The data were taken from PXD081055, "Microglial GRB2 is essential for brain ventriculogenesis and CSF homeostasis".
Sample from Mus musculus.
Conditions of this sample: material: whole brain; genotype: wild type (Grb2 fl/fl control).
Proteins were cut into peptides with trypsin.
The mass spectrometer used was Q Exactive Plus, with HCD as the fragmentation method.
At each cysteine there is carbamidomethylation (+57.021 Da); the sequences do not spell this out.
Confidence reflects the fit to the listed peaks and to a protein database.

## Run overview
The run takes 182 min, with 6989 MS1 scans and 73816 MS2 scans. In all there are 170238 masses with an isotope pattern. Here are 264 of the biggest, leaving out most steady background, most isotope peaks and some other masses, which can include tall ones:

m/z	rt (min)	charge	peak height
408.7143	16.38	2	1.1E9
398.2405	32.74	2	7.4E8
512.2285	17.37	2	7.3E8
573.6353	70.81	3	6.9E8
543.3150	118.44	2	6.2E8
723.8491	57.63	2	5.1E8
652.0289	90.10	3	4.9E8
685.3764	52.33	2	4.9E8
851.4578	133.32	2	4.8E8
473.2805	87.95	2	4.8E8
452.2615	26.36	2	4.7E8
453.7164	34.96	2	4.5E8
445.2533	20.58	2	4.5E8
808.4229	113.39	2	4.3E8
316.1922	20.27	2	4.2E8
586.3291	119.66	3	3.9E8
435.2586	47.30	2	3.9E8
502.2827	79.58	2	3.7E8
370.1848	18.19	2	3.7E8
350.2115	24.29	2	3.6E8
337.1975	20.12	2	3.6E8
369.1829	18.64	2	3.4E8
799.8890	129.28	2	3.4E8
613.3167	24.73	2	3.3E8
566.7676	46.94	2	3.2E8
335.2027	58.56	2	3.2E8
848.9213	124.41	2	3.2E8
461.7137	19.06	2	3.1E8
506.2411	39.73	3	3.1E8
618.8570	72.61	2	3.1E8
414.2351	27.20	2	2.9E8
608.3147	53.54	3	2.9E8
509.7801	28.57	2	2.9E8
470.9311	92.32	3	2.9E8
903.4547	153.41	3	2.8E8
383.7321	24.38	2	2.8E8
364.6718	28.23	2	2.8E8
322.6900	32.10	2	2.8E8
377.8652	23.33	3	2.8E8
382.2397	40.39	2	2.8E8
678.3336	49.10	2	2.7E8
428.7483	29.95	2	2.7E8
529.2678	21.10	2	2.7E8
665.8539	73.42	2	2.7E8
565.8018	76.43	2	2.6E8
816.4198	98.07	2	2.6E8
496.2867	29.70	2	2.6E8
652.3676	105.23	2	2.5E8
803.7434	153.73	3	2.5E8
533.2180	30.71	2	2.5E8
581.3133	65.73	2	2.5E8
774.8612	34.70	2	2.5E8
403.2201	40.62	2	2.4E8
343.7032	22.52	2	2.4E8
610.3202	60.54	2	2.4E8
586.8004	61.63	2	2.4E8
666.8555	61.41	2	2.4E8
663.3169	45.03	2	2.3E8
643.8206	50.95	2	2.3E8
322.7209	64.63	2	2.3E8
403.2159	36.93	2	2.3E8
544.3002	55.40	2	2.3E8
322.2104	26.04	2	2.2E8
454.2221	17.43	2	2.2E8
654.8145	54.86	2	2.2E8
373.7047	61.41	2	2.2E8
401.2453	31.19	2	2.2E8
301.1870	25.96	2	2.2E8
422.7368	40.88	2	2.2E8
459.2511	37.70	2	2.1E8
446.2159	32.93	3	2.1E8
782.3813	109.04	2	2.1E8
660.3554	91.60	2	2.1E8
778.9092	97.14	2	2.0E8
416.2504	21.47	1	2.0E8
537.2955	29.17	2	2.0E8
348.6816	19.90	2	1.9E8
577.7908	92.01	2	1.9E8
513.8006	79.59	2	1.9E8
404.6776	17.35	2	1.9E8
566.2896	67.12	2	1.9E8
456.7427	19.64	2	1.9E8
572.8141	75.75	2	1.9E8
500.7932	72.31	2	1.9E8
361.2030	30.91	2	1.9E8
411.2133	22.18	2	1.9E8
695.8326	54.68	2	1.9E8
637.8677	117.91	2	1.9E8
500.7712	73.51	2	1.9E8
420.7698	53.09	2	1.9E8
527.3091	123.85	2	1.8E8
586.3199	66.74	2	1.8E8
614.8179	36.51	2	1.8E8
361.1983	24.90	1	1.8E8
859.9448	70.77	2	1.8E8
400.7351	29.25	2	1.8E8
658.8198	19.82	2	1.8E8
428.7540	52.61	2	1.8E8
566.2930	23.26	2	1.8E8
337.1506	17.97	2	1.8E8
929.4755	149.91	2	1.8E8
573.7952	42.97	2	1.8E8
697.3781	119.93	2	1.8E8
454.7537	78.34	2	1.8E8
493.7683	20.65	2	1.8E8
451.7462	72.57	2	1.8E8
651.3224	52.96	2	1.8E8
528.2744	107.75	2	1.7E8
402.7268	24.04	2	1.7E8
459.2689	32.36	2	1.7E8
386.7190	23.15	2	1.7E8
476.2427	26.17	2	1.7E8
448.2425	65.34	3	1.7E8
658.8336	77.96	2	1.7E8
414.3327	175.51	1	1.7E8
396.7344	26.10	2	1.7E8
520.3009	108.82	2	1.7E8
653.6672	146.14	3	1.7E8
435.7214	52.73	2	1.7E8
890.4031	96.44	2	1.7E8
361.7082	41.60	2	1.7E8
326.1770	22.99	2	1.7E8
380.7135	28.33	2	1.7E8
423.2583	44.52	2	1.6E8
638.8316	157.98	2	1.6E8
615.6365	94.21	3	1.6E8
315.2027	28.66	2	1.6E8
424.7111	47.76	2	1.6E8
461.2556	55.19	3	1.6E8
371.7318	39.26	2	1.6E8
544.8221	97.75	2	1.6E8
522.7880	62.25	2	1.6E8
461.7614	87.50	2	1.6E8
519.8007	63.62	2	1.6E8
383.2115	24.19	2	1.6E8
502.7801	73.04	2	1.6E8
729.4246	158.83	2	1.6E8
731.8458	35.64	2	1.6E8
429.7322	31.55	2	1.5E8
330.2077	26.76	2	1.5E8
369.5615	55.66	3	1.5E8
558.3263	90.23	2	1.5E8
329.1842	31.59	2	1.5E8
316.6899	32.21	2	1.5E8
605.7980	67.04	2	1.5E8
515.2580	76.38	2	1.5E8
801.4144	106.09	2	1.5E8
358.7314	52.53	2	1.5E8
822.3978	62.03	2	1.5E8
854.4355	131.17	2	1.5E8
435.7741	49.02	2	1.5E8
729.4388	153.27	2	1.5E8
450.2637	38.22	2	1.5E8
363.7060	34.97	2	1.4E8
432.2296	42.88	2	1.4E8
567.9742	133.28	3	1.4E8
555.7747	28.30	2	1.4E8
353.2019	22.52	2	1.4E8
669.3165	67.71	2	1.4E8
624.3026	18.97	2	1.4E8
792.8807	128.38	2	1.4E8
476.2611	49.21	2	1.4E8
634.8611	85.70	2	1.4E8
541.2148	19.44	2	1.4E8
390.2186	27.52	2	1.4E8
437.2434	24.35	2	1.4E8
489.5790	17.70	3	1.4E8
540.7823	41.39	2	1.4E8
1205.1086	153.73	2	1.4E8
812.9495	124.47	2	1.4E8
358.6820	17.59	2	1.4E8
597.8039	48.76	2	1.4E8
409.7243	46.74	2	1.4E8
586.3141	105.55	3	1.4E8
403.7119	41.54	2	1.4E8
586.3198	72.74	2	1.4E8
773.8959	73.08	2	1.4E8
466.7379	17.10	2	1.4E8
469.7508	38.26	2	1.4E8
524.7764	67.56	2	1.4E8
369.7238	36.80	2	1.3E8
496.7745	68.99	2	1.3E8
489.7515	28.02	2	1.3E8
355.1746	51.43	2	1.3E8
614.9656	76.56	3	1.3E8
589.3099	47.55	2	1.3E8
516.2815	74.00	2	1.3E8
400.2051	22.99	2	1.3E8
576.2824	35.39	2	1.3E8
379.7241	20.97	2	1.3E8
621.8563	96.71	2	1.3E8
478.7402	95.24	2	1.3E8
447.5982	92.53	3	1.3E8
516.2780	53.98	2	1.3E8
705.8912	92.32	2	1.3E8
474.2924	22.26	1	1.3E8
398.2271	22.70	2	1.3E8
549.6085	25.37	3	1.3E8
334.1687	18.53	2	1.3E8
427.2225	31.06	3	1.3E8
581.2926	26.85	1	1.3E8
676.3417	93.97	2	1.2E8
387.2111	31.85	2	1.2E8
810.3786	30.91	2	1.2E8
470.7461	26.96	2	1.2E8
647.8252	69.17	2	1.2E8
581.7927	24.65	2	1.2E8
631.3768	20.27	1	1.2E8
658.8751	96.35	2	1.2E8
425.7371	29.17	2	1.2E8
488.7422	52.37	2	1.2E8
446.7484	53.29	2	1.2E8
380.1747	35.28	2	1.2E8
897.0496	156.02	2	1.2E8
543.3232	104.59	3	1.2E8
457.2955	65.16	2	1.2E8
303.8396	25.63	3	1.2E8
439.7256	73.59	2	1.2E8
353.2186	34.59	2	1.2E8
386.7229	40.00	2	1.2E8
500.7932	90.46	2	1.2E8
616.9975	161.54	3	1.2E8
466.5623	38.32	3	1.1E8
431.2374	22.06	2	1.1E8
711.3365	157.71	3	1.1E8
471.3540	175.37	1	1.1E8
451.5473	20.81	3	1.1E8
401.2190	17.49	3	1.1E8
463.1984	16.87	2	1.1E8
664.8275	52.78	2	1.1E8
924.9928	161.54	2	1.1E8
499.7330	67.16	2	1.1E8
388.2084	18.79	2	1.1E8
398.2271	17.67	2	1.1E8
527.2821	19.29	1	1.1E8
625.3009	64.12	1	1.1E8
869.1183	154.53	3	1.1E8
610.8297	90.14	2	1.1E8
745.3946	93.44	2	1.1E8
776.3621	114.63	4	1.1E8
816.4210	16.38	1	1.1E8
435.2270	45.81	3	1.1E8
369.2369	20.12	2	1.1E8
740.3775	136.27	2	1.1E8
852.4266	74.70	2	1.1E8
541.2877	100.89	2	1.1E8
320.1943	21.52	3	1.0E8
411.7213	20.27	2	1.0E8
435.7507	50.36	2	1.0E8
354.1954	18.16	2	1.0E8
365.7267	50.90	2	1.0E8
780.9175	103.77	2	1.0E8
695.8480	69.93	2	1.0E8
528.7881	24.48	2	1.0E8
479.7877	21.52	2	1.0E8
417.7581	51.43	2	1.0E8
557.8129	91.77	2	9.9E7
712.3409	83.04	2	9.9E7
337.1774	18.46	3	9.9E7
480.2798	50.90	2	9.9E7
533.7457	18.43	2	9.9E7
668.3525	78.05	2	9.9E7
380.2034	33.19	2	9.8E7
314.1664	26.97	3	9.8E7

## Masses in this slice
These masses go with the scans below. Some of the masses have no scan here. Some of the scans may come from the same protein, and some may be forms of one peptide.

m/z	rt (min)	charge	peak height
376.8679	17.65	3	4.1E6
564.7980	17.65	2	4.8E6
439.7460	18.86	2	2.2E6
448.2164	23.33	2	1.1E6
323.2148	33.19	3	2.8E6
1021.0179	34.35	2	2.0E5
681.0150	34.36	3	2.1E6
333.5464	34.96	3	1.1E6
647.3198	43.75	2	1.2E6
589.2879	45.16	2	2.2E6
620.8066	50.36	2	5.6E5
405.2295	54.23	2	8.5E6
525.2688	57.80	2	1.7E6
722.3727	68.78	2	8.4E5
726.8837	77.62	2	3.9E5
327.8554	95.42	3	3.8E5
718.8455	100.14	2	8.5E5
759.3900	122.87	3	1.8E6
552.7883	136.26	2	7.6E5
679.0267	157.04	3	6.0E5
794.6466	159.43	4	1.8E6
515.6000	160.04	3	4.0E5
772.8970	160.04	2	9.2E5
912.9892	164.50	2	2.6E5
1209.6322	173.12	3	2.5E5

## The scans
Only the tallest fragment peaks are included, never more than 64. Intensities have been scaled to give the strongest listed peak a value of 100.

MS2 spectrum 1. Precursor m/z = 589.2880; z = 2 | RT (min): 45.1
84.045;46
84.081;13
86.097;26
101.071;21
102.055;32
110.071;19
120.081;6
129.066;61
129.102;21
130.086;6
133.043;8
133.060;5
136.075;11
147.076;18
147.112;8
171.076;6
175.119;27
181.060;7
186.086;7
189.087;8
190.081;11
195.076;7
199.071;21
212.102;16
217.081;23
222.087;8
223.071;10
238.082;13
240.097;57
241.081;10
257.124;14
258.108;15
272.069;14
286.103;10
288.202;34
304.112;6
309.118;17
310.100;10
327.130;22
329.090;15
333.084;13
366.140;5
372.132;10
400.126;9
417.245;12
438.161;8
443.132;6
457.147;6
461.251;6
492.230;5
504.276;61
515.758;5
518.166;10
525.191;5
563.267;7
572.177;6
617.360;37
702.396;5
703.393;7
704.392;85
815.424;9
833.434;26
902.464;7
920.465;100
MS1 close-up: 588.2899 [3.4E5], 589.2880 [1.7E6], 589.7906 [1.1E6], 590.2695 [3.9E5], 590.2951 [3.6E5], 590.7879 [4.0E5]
Peak identities: 84.045 imm E-H2O, 86.097 imm L/I, 101.071 imm Q, 102.055 a1, 175.119 y1, 189.087 internal SE-CO, 199.071 internal SE-H2O, 217.081 internal SE, 240.097 b2-H2O, 241.081 b2-NH3, 258.108 b2, 286.103 internal SES-H2O, 288.202 y2, 304.112 internal SES, 327.130 b3-H2O, 417.245 y3, 504.276 y4, 515.758 y9-H2O^2, 617.360 y5, 704.392 y6, 815.424 y7-H2O, 833.434 y7, 920.465 y8
Assignment: EQSESLSELR
Match confidence: near certain

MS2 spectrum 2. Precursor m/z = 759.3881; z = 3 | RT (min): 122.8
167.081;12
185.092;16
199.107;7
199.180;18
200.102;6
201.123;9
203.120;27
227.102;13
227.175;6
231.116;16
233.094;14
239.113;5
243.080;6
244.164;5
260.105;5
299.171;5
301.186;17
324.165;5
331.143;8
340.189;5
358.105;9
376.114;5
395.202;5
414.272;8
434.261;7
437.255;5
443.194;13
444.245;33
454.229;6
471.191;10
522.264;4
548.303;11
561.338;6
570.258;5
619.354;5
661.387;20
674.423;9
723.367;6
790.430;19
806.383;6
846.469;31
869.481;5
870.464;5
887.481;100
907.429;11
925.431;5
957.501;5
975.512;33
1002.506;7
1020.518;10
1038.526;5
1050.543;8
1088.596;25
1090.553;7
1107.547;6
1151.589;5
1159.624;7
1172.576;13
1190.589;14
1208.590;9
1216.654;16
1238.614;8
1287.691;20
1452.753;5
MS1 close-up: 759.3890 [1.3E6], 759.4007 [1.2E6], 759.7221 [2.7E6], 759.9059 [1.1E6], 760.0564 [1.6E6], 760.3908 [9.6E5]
Peak identities: 199.107 internal PE-CO, 201.123 internal LS, 227.102 internal PE, 233.094 a2, 239.113 internal HT, 243.080 b2-H2O, 358.105 b3-H2O, 376.114 b3, 434.261 y4, 444.245 y8^2, 454.229 internal PELN, 471.191 b4-H2O, 548.303 y5, 570.258 b5-H2O, 661.387 y6, 790.430 y7, 806.383 b7-H2O, 870.464 y8-NH3, 887.481 y8, 907.429 b8-H2O, 1020.518 b9-H2O, 1038.526 b9, 1050.543 y9, 1107.547 b10-H2O, 1151.589 y10, 1208.590 b11-H2O, 1238.614 y11, 1452.753 y13
Assignment: EMDIVVHTLSTYPELNSSIK
Match confidence: near certain

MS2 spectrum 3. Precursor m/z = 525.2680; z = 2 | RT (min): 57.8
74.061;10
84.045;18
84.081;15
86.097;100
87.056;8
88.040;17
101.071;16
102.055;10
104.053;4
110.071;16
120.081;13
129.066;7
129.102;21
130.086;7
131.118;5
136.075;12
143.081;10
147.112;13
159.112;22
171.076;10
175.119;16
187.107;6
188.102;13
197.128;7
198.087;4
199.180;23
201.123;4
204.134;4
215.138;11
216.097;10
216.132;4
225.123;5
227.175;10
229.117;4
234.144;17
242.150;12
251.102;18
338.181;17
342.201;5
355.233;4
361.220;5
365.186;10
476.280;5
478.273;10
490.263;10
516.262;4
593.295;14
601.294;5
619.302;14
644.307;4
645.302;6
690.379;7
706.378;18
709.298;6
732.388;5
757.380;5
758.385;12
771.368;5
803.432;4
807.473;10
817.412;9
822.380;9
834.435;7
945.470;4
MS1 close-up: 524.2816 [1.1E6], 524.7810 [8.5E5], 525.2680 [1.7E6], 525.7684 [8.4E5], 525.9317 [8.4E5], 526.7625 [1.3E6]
Peak identities: 74.061 imm T, 84.045 imm Q-NH3, 84.081 imm K-NH3, 86.097 imm L/I, 87.056 a1, 88.040 imm D, 101.071 imm Q, 104.053 imm M, 129.102 y1-H2O, 130.086 y1-NH3, 147.112 y1, 188.102 a2, 198.087 b2-H2O, 216.097 b2, 216.132 y2-H2O, 234.144 y2, 342.201 internal LDL, 365.186 y3, 478.273 y4, 516.262 prec-H2O^2, 593.295 y5, 706.378 y6, 817.412 y7-NH3, 834.435 y7
Assignment: NTQLDLMSK
Match confidence: near certain

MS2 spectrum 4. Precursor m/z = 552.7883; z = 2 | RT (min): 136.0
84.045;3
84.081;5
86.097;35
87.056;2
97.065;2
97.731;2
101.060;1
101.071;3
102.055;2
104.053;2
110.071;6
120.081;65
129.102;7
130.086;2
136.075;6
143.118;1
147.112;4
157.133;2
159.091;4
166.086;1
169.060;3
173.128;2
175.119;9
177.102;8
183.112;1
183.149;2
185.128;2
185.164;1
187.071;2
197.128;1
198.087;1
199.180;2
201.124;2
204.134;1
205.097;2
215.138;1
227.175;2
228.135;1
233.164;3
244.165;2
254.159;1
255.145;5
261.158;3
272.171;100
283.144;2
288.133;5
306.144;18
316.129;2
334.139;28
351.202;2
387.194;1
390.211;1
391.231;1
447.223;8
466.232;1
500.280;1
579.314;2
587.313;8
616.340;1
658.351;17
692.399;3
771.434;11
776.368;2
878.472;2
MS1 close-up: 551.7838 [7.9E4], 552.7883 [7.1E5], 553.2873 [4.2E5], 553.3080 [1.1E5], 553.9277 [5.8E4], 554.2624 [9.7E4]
Peak identities: 86.097 imm L/I, 102.055 a1, 120.081 imm F, 157.133 internal LA-CO, 169.060 b2-H2O, 173.128 internal SL-CO, 175.119 y1, 177.102 internal GF-CO, 183.112 internal SL-H2O, 185.128 internal LA, 187.071 b2, 201.124 internal SL, 205.097 internal GF, 233.164 internal FL-CO, 254.159 y2-H2O, 255.145 y2-NH3, 261.158 internal FL, 272.171 y2, 306.144 a3, 316.129 b3-H2O, 334.139 b3, 387.194 y3, 447.223 b4, 500.280 y4, 587.313 y5, 658.351 y6, 771.434 y7
Assignment: (ac)-SGFLASLDPR
Match confidence: near certain
Likely also present: AGVWLIDFGK, charge 2, m/z 553.31; its peaks: 147.112 y1, 204.134 y2, 228.135 b3, 351.202 y3, 466.232 y4, 579.314 y5, 692.399 y6, 878.472 y7

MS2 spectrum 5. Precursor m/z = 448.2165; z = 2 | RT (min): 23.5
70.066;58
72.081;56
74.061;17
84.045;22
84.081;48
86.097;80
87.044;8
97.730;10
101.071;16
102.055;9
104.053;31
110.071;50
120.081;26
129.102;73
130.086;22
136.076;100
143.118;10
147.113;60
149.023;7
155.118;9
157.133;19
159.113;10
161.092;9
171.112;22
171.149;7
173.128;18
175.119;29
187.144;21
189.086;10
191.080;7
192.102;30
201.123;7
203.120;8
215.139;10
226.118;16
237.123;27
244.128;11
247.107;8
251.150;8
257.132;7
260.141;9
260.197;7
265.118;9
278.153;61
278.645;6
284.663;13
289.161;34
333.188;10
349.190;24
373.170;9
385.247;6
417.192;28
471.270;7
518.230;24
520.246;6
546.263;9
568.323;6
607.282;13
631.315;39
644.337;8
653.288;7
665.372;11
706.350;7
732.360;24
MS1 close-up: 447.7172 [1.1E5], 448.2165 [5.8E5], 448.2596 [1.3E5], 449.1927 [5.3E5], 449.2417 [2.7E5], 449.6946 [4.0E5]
Peak identities: 74.061 imm T, 86.097 imm L/I, 136.076 imm Y, 175.119 y1, 237.123 a2, 247.107 b2-H2O, 265.118 b2, 289.161 y2, 518.230 y4, 631.315 y5, 732.360 y6
Assignment: YTLNDNR
Match confidence: near certain

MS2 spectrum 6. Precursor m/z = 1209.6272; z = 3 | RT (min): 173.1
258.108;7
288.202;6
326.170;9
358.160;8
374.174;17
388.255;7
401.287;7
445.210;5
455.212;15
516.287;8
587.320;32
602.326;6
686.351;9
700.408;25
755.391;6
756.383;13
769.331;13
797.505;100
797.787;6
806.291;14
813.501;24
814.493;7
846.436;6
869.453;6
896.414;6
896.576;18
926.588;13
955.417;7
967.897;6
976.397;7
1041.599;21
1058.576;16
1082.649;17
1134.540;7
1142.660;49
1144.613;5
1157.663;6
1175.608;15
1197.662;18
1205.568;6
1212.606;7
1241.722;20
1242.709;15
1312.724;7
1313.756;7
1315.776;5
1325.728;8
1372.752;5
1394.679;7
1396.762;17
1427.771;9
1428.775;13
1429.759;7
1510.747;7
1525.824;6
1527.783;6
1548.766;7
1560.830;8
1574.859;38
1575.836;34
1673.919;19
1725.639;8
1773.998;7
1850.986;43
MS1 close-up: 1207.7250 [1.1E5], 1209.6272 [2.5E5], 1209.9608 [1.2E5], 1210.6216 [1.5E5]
Peak identities: 288.202 y2, 326.170 internal IPD, 358.160 internal DIE, 401.287 y3, 455.212 internal PDIE, 797.505 y6, 896.576 y7, 1082.649 y8, 1134.540 b10, 1197.662 y9, 1205.568 b11, 1325.728 y10, 1396.762 y11, 1525.824 y12, 1527.783 y26^2, 1850.986 y15
Assignment: ELLSEASFQEALQESIPDIEAQDWVPLWLLR with an M+1 precursor
Match confidence: very likely

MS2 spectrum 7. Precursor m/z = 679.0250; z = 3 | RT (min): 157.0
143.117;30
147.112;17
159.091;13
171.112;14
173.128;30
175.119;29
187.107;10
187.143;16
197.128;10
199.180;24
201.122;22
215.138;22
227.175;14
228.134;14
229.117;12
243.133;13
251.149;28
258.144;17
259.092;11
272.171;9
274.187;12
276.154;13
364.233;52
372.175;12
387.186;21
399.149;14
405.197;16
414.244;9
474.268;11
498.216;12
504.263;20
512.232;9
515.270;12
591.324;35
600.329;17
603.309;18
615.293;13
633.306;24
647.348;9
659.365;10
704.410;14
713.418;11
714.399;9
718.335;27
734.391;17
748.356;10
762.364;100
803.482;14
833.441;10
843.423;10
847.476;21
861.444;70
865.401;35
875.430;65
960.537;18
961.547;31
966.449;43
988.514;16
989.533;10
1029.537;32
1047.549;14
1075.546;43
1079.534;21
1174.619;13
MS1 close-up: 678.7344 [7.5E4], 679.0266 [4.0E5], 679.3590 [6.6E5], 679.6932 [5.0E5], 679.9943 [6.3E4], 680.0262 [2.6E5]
Peak identities: 147.112 y1, 173.128 internal SI-CO, 187.107 internal VS, 199.180 internal II-CO, 201.122 internal SI, 215.138 internal IE-CO, 227.175 internal II, 229.117 internal EV, 243.133 internal IE, 251.149 b2, 258.144 y2-H2O, 259.092 internal EE, 276.154 y2, 364.233 b3, 372.175 internal IEE, 387.186 y3-H2O, 399.149 internal PADD, 405.197 y3, 498.216 internal PADDV, 504.263 y4, 515.270 b10-H2O^2, 615.293 y5-H2O, 633.306 y5, 647.348 b6, 843.423 b8-H2O, 861.444 b8, 875.430 y7, 988.514 y8, 1029.537 b10-H2O, 1047.549 b10, 1075.546 y9, 1174.619 y10
Assignment: LHLPADDVVSIIEEVEEK
Match confidence: near certain

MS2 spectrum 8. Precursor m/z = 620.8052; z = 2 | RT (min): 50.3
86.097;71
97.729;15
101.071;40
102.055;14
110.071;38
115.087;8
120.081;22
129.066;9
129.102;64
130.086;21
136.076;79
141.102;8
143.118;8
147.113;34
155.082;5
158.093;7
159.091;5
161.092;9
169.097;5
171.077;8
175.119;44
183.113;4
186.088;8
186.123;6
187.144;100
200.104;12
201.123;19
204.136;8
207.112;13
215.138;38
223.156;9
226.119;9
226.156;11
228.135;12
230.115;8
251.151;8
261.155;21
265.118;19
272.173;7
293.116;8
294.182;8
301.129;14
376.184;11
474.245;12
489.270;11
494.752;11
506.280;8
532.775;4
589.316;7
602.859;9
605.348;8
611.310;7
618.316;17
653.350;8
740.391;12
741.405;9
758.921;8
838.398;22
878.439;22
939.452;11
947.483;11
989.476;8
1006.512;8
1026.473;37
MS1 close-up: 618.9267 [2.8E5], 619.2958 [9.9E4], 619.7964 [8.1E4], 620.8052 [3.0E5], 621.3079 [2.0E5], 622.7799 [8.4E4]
Peak identities: 86.097 imm L/I, 102.055 imm E, 129.102 y1-H2O, 130.086 y1-NH3, 136.076 imm Y, 147.113 y1, 183.113 internal LS-H2O, 186.123 y2-H2O, 187.144 a2, 201.123 internal LS, 204.136 y2, 215.138 b2, 261.155 y3, 265.118 internal YE-CO, 293.116 internal YE, 376.184 y4, 489.270 y5, 618.316 y6, 838.398 y8, 939.452 y9, 1026.473 y10
Assignment: TLSTGYEIDGGK
Match confidence: near certain

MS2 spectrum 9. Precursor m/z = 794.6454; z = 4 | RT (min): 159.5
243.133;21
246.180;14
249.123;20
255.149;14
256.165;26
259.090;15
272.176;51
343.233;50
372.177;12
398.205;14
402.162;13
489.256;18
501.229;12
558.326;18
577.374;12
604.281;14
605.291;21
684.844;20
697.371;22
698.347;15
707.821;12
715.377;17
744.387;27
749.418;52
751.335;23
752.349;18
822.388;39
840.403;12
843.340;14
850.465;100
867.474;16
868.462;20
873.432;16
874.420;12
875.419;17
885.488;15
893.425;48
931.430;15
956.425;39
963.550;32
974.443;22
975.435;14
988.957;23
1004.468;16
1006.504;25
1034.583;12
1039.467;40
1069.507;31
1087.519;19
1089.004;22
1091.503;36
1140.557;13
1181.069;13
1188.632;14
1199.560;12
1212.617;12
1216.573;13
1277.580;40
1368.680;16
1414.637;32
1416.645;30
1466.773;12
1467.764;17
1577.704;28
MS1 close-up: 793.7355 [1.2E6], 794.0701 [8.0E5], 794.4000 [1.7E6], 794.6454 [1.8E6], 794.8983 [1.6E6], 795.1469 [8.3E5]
Peak identities: no ion series assigned
Assignment: no confident match

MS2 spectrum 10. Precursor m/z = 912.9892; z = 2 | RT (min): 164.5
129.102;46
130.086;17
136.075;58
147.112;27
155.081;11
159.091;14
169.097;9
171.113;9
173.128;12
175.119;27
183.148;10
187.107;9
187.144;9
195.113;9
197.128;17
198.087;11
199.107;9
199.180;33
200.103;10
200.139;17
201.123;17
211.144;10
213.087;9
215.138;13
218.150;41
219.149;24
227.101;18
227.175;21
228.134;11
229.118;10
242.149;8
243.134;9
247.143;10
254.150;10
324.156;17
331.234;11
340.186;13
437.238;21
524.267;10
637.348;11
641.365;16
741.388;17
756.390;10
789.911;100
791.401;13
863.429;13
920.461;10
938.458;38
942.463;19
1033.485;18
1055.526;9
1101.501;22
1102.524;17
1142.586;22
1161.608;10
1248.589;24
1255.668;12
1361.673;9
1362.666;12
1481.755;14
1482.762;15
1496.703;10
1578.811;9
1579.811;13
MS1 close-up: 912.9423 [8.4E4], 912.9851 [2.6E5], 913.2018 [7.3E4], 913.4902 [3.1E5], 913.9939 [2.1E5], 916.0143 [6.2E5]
Peak identities: 129.102 y1-H2O, 130.086 y1-NH3, 136.075 imm Y, 147.112 y1, 159.091 imm W, 200.139 y2-H2O, 201.123 y2-NH3, 218.150 y2, 219.149 a2, 247.143 b2, 324.156 internal PPE, 331.234 y3, 340.186 internal PEL, 437.238 internal PPEL, 524.267 internal PPELS, 641.365 y5, 741.388 y12^2, 756.390 y6, 789.911 y13^2, 942.463 y7, 1142.586 y9, 1255.668 y10, 1481.755 y12, 1482.762 y12 13C, 1578.811 y13, 1579.811 y13 13C
Assignment: FVPPELSIWDYFIAK
Match confidence: very likely

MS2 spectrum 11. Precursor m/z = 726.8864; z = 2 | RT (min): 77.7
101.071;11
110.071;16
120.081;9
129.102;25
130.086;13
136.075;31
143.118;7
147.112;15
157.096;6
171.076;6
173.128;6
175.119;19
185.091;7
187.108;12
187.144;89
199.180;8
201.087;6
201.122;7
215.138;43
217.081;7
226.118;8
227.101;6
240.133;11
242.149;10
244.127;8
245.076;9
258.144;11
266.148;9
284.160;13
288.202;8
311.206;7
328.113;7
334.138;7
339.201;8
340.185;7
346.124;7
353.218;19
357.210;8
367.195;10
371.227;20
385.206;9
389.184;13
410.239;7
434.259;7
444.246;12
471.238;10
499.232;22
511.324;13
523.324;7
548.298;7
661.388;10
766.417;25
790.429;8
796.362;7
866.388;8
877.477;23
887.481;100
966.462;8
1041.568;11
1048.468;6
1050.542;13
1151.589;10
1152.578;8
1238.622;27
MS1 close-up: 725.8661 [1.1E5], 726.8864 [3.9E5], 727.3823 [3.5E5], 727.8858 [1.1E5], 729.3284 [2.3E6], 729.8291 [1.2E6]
Relative to scan 2, this peptide measures about 823.38 Da lighter. Shared peaks include that scan's y5, y6, y7, y8, y8^2, y9, y10 and y11. Shifted by that mass: that scan's b9 to 215.138 (b2 here).
Peak identities: 129.102 y1-H2O, 130.086 y1-NH3, 136.075 imm Y, 147.112 y1, 173.128 internal LS-CO, 187.144 a2, 201.122 internal LS, 215.138 b2, 227.101 internal PE, 284.160 b3-H2O, 340.185 internal PEL, 385.206 b4-H2O, 434.259 y4, 444.246 y8^2, 548.298 y5, 661.388 y6, 790.429 y7, 887.481 y8, 1050.542 y9, 1151.589 y10, 1238.622 y11
Assignment: TLSTYPELNSSIK
Match confidence: near certain

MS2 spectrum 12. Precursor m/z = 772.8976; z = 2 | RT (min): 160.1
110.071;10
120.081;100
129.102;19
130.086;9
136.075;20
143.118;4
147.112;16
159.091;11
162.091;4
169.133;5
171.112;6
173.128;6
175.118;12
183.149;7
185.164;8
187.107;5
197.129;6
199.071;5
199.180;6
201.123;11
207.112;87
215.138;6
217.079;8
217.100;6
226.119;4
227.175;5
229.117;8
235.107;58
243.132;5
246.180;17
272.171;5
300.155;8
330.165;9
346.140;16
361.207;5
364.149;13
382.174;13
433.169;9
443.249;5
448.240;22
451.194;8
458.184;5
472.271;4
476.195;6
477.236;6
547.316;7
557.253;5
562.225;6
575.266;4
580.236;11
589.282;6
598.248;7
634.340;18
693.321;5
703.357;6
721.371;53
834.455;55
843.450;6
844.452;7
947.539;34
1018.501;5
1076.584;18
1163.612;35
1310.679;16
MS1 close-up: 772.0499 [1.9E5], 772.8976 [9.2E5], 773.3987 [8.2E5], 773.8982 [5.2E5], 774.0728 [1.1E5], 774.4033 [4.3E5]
Peak identities: 120.081 imm F, 129.102 y1-H2O, 130.086 y1-NH3, 147.112 y1, 173.128 internal IS-CO, 187.107 internal SV, 199.071 internal SE-H2O, 199.180 internal II-CO, 201.123 internal IS, 207.112 a2, 215.138 internal EI-CO, 217.079 internal SE, 227.175 internal II, 235.107 b2, 243.132 internal EI, 246.180 y2, 330.165 internal SEI, 346.140 internal FSE-H2O, 361.207 y3, 364.149 internal FSE, 382.174 b3, 443.249 internal SEII, 448.240 y4, 451.194 b4-H2O, 477.236 internal FSEI, 580.236 b5-H2O, 598.248 b5, 634.340 y6, 693.321 b6-H2O, 703.357 y7-H2O, 721.371 y7, 834.455 y8, 947.539 y9, 1076.584 y10, 1163.612 y11, 1310.679 y12
Assignment: SFFSEIISSVSDVK
Match confidence: near certain

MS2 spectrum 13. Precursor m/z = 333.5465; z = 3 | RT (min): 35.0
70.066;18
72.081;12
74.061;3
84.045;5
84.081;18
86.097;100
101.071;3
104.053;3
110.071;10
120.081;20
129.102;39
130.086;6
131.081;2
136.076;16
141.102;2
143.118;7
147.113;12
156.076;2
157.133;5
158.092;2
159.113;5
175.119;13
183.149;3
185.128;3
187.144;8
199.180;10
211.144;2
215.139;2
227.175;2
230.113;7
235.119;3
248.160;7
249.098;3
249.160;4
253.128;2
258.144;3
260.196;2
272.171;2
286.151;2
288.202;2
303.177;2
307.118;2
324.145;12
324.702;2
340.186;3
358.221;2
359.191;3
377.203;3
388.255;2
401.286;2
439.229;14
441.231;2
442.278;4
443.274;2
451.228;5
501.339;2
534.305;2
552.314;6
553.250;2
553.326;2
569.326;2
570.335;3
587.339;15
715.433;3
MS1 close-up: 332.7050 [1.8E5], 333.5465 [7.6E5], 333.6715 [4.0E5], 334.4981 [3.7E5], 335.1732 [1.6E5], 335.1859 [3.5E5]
Peak identities: 70.066 imm P, 72.081 imm V, 74.061 y1^2, 84.045 imm E-H2O, 84.081 imm K-NH3, 86.097 imm L/I, 129.102 y1-H2O, 130.086 y1-NH3, 147.113 y1, 157.133 a2, 183.149 internal PI-CO, 185.128 b2, 211.144 internal PI, 248.160 y2, 272.171 y7^3, 340.186 internal PIE, 358.221 y6^2, 359.191 y3-H2O, 377.203 y3, 441.231 internal PIET, 443.274 y8^2, 569.326 y5-H2O, 587.339 y5, 715.433 y6
Assignment: LAVKPIETK
Match confidence: near certain

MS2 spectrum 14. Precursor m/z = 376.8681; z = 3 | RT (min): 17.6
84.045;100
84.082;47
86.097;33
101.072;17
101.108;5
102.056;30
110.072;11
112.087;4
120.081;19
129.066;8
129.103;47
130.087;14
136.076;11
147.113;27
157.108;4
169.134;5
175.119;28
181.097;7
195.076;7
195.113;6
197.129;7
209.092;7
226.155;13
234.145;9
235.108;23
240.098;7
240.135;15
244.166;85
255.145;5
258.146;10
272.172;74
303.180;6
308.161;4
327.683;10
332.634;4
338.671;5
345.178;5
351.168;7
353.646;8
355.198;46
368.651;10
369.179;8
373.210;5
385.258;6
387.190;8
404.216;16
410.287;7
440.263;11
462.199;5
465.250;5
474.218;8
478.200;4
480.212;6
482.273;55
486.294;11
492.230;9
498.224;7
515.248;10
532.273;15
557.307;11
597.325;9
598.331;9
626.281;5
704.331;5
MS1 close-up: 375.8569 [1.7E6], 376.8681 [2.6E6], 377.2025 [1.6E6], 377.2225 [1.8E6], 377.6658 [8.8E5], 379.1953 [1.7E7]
Peak identities: 84.045 imm E-H2O, 84.082 imm K-NH3, 86.097 imm L/I, 101.072 imm Q, 101.108 a1, 102.056 imm E, 129.103 y1-H2O, 130.087 y1-NH3, 147.113 y1, 226.155 y2-H2O, 240.135 b2-H2O, 244.166 y2, 258.146 b2, 355.198 y3-H2O, 369.179 b3-H2O, 373.210 y3, 387.190 b3, 486.294 y4, 498.224 b4-NH3, 515.248 b4, 597.325 y5-NH3, 626.281 b5-NH3
Assignment: KEEQQLEPK
Match confidence: near certain

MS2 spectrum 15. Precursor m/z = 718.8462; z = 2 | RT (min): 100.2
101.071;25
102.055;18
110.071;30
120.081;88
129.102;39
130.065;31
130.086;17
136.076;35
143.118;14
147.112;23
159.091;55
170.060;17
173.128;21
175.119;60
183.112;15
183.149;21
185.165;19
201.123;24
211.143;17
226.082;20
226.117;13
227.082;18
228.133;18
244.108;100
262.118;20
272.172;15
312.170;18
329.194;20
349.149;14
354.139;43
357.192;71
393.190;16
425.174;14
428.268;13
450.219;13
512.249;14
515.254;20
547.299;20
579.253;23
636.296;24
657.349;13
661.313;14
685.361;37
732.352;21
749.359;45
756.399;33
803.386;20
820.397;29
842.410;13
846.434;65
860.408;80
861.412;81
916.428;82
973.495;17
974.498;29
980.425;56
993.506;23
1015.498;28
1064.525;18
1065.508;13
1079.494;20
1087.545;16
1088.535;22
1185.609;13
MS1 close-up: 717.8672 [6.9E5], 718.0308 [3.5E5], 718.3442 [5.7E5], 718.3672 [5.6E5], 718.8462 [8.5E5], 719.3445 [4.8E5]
Peak identities: 101.071 imm Q, 102.055 a1, 120.081 imm F, 129.102 y1-H2O, 130.086 y1-NH3, 147.112 y1, 159.091 imm W, 226.082 b2-H2O, 354.139 b3-H2O, 425.174 b4-H2O, 450.219 y4, 512.249 internal PLWD, 636.296 y5, 732.352 y6-NH3, 846.434 y7, 993.506 y8
Assignment: ENQAFPLWDSTK with an M+1 precursor
Match confidence: near certain
Likely also present: WGLVCAGLADM(ox)AR, charge 2, m/z 718.34; its peaks: 175.119 y1, 244.108 b2, 357.192 b3, 393.190 y3, 579.253 y5, 749.359 y7, 820.397 y8, 980.425 y9, 1079.494 y10

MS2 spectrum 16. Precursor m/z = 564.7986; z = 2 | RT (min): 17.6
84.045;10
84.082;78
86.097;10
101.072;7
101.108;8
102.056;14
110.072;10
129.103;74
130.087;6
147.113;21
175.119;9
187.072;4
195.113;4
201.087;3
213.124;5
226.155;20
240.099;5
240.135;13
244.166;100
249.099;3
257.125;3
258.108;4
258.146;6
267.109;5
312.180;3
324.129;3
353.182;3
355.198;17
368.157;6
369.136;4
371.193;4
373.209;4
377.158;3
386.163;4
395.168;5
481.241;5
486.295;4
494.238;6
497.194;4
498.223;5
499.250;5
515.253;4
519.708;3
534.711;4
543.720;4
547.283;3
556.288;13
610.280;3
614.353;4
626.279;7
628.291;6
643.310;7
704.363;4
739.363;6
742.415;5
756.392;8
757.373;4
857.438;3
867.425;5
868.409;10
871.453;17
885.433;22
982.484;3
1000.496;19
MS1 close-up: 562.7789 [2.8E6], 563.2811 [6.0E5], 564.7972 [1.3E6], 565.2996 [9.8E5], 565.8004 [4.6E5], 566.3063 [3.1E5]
The same neutral mass as scan 14, in a different charge state and at about the same time. The peaks in common include scan 14's b2, b4, y1, y2, y3 and y4.
Peak identities: 84.045 imm E-H2O, 84.082 imm K-NH3, 86.097 imm L/I, 101.072 imm Q, 101.108 a1, 102.056 imm E, 129.103 y1-H2O, 130.087 y1-NH3, 147.113 y1, 226.155 y2-H2O, 240.099 internal EQ-H2O, 240.135 b2-H2O, 244.166 y2, 257.125 internal QQ, 258.108 internal EQ, 258.146 b2, 353.182 internal QLE-H2O, 355.198 y3-H2O, 371.193 internal QLE, 373.209 y3, 486.295 y4, 498.223 b4-NH3, 499.250 internal EQQL, 515.253 b4, 556.288 prec-NH3^2, 614.353 y5, 626.279 b5-NH3, 643.310 b5, 739.363 b6-NH3, 742.415 y6, 756.392 b6, 857.438 a7, 867.425 b7-H2O, 868.409 b7-NH3, 871.453 y7, 885.433 b7, 982.484 b8, 1000.496 y8
Assignment: KEEQQLEPK
Match confidence: near certain

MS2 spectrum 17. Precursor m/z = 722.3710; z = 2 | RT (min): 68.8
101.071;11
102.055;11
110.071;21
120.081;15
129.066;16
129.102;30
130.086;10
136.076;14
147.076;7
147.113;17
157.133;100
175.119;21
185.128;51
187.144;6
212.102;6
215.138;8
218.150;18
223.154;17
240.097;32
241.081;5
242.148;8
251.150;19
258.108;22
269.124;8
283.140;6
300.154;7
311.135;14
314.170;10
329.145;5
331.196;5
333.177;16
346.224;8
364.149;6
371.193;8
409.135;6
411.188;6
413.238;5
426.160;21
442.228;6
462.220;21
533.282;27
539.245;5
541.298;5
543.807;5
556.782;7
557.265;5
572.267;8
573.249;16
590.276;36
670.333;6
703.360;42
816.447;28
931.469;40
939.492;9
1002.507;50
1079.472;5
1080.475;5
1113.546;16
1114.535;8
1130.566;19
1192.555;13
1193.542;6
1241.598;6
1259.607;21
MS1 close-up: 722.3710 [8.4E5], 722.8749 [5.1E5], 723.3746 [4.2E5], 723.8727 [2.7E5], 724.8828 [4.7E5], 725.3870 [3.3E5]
Peak identities: 101.071 imm Q, 102.055 imm E, 129.102 y1-H2O, 130.086 y1-NH3, 147.113 y1, 157.133 a2, 185.128 b2, 218.150 y2, 240.097 internal EQ-H2O, 242.148 internal LQ, 258.108 internal EQ, 300.154 internal ADL, 311.135 internal EQA-H2O, 314.170 b3, 329.145 internal EQA, 333.177 y3, 371.193 internal IEQ, 413.238 internal ADLL, 442.228 b4, 462.220 y4, 556.782 y10-H2O^2, 572.267 y5-H2O, 573.249 y5-NH3, 590.276 y5, 703.360 y6, 816.447 y7, 931.469 y8, 1002.507 y9, 1113.546 y10-NH3, 1130.566 y10, 1241.598 y11-H2O, 1259.607 y11
Assignment: AIEQADLLQEDAK
Match confidence: near certain

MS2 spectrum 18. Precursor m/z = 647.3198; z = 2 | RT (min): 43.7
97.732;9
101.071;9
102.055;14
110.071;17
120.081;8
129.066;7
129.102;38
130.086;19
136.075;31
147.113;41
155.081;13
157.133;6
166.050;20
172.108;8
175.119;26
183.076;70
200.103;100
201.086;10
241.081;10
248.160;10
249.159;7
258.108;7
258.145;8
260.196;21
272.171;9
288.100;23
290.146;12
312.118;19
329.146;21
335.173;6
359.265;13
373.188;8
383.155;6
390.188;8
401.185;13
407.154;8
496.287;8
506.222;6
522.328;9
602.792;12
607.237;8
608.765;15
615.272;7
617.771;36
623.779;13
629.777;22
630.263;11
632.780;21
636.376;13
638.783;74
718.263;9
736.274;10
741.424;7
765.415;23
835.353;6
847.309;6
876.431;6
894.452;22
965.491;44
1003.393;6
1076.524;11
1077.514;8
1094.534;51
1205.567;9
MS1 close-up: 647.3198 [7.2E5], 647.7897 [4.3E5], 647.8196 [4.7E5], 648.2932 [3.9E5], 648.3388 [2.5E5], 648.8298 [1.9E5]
Peak identities: 101.071 imm Q, 102.055 imm E, 129.102 y1-H2O, 130.086 y1-NH3, 136.075 imm Y, 147.113 y1, 172.108 a2, 183.076 b2-NH3, 200.103 b2, 201.086 internal EA, 258.108 internal QE, 260.196 y2, 312.118 b3-NH3, 329.146 b3, 359.265 y3, 383.155 b4-NH3, 407.154 internal ENY, 506.222 internal ENYV, 522.328 y4, 602.792 y10-H2O^2, 636.376 y5, 765.415 y6, 894.452 y7, 965.491 y8, 1076.524 y9-H2O, 1077.514 y9-NH3, 1094.534 y9, 1205.567 y10-NH3
Assignment: AQEAEENYVIK
Match confidence: near certain

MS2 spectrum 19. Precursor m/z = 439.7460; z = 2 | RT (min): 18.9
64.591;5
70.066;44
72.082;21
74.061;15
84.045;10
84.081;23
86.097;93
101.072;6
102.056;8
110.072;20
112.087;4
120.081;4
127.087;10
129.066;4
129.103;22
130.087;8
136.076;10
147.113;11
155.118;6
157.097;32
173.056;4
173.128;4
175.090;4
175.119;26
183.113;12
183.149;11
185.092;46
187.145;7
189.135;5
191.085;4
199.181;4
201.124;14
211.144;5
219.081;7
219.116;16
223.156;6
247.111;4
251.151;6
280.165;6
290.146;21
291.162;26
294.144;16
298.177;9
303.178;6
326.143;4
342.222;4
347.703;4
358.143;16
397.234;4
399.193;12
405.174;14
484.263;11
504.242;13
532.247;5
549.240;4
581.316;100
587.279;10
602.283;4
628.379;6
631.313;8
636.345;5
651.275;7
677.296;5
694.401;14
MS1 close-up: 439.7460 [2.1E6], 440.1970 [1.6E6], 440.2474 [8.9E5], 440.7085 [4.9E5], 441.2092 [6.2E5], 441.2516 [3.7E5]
Peak identities: 70.066 imm P, 86.097 imm L/I, 112.087 imm R-NH3, 136.076 imm Y, 157.097 a2, 175.119 y1, 183.149 internal PI-CO, 185.092 b2, 211.144 internal PI, 280.165 b3-H2O, 291.162 y4^2, 298.177 b3, 347.703 y5^2, 581.316 y4, 694.401 y5
Assignment: SPIYRSR
Match confidence: long shot

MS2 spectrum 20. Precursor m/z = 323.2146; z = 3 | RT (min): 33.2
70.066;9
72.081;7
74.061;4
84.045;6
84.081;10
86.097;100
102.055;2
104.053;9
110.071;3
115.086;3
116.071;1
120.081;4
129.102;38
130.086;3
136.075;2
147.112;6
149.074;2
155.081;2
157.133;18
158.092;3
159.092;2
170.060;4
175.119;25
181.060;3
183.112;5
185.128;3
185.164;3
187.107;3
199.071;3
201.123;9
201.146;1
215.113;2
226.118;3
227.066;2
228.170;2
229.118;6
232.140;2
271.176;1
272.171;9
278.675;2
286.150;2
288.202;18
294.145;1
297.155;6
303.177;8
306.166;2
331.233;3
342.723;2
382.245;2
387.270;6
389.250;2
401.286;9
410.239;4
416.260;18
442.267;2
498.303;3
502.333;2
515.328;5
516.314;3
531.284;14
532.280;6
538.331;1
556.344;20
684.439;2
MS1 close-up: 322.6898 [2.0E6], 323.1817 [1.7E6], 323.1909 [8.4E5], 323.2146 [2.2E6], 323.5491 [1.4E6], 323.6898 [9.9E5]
Peak identities: 70.066 imm P, 72.081 imm V, 74.061 y1^2, 84.045 imm Q-NH3, 84.081 imm K-NH3, 86.097 imm L/I, 129.102 y1-H2O, 130.086 y1-NH3, 147.112 y1, 157.133 a2, 185.128 b2, 278.675 y5^2, 297.155 internal PQA, 331.233 y3, 342.723 y6^2, 410.239 internal PQAI, 442.267 y4-NH3, 556.344 y5, 684.439 y6
Assignment: ALVKPQAIK
Match confidence: likely

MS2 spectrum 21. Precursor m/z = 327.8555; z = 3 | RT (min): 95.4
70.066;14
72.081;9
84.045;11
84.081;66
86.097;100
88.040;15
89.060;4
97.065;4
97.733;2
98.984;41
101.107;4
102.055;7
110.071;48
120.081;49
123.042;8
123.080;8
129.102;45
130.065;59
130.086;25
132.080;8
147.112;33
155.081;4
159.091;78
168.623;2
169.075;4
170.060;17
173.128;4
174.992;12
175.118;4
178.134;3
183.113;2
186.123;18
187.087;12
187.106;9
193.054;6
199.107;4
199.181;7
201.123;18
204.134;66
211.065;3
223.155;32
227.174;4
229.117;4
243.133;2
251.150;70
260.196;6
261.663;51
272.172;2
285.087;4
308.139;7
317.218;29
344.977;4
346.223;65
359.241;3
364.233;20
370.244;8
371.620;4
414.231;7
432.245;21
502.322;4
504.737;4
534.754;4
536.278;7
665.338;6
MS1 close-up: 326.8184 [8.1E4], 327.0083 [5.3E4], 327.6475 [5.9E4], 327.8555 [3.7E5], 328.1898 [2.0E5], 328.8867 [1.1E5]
Peak identities: 84.081 imm K-NH3, 86.097 imm L/I, 88.040 imm D, 101.107 imm K, 110.071 imm H, 129.102 y1-H2O, 130.086 y1-NH3, 147.112 y1, 159.091 imm W, 186.123 y2-H2O, 187.106 y2-NH3, 199.181 internal LL-CO, 201.123 internal DL-CO, 204.134 y2, 223.155 a2, 227.174 internal LL, 229.117 internal DL, 251.150 b2, 317.218 y3, 346.223 b3-H2O, 364.233 b3, 414.231 y4-H2O, 432.245 y4, 665.338 b5
Assignment: HLLWDLGK
Match confidence: near certain

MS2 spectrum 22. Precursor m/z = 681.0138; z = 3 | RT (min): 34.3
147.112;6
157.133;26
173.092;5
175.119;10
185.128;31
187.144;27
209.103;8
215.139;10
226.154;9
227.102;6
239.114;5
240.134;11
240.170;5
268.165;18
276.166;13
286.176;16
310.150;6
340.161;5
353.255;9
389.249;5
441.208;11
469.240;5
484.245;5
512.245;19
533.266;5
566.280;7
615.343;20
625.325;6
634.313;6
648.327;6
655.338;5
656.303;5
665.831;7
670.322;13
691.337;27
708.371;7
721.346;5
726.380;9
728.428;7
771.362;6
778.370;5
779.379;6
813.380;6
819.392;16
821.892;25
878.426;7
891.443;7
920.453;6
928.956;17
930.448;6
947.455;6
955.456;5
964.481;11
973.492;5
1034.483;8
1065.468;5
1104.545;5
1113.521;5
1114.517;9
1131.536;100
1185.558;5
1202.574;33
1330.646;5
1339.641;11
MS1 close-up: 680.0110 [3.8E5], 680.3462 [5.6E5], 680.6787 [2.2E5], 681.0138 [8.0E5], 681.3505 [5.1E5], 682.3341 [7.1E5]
Peak identities: 157.133 a2, 173.092 internal AT, 175.119 y1, 185.128 b2, 187.144 internal TI-CO, 209.103 internal HA, 215.139 internal TI, 239.114 internal TH, 268.165 b3-H2O, 276.166 y2, 286.176 b3, 310.150 internal THA, 340.161 internal TTH, 441.208 internal TTTH, 533.266 y4, 566.280 y10^2, 634.313 y5, 670.322 y12^2, 691.337 y6, 771.362 y14^2, 813.380 y15-NH3^2, 819.392 y7, 821.892 y15^2, 878.426 y16^2, 920.453 y17-NH3^2, 928.956 y17^2, 947.455 y8, 964.481 y18^2, 1034.483 y9, 1113.521 y10-H2O, 1114.517 y10-NH3, 1131.536 y10, 1185.558 y11-NH3, 1202.574 y11, 1339.641 y12
Assignment: IATITTTHAPSQQGTQETR
Match confidence: near certain

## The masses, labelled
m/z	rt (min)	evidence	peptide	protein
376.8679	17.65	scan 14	KEEQQLEPK	Smap1
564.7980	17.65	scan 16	KEEQQLEPK	Smap1
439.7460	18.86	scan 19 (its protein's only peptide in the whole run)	SPIYRSR (only a guess)	Thada, if the peptide is right (rests on one peptide)
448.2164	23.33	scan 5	YTLNDNR	Plxnb1
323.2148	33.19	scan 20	ALVKPQAIK (uncertain)	Rpl29, if the peptide is right
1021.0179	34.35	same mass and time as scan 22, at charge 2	IATITTTHAPSQQGTQETR	Magi1
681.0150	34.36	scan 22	IATITTTHAPSQQGTQETR	Magi1
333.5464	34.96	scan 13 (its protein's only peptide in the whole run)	LAVKPIETK	Psme3ip1 (rests on one peptide)
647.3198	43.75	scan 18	AQEAEENYVIK	Evi5l
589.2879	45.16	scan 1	EQSESLSELR	Mtcl3
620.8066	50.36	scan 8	TLSTGYEIDGGK	Dmxl1
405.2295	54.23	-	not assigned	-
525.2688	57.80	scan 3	NTQLDLMSK	Agk
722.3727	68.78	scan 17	AIEQADLLQEDAK	Ap1s2
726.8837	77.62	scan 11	TLSTYPELNSSIK	Vps26b
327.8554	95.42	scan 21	HLLWDLGK	Sdhc
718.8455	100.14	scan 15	ENQAFPLWDSTK with an M+1 precursor	Dmxl1
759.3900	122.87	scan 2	EMDIVVHTLSTYPELNSSIK	Vps26b
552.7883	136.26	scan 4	(ac)-SGFLASLDPR	Slc7a14
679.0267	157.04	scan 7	LHLPADDVVSIIEEVEEK	Vgf
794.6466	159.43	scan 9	not assigned	-
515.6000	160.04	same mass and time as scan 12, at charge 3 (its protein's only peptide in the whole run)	SFFSEIISSVSDVK	Ppp2r2c (rests on one peptide)
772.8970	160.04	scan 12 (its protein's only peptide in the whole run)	SFFSEIISSVSDVK	Ppp2r2c (rests on one peptide)
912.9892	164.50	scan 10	FVPPELSIWDYFIAK	Dmxl1
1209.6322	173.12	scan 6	ELLSEASFQEALQESIPDIEAQDWVPLWLLR with an M+1 precursor	Gclm

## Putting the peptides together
- Scans 2 and 11: 2 peptides of Vacuolar protein sorting-associated protein 26B (Vps26b, Q8C0E2). These scans cover residues 144-163 of its 336 residues.
- Scans 8, 10 and 15: 3 peptides of DmX-like protein 1 (Dmxl1, Q6PNC0). These scans cover residues 1176-1187, 2037-2048 and 2410-2424 of its 3013 residues.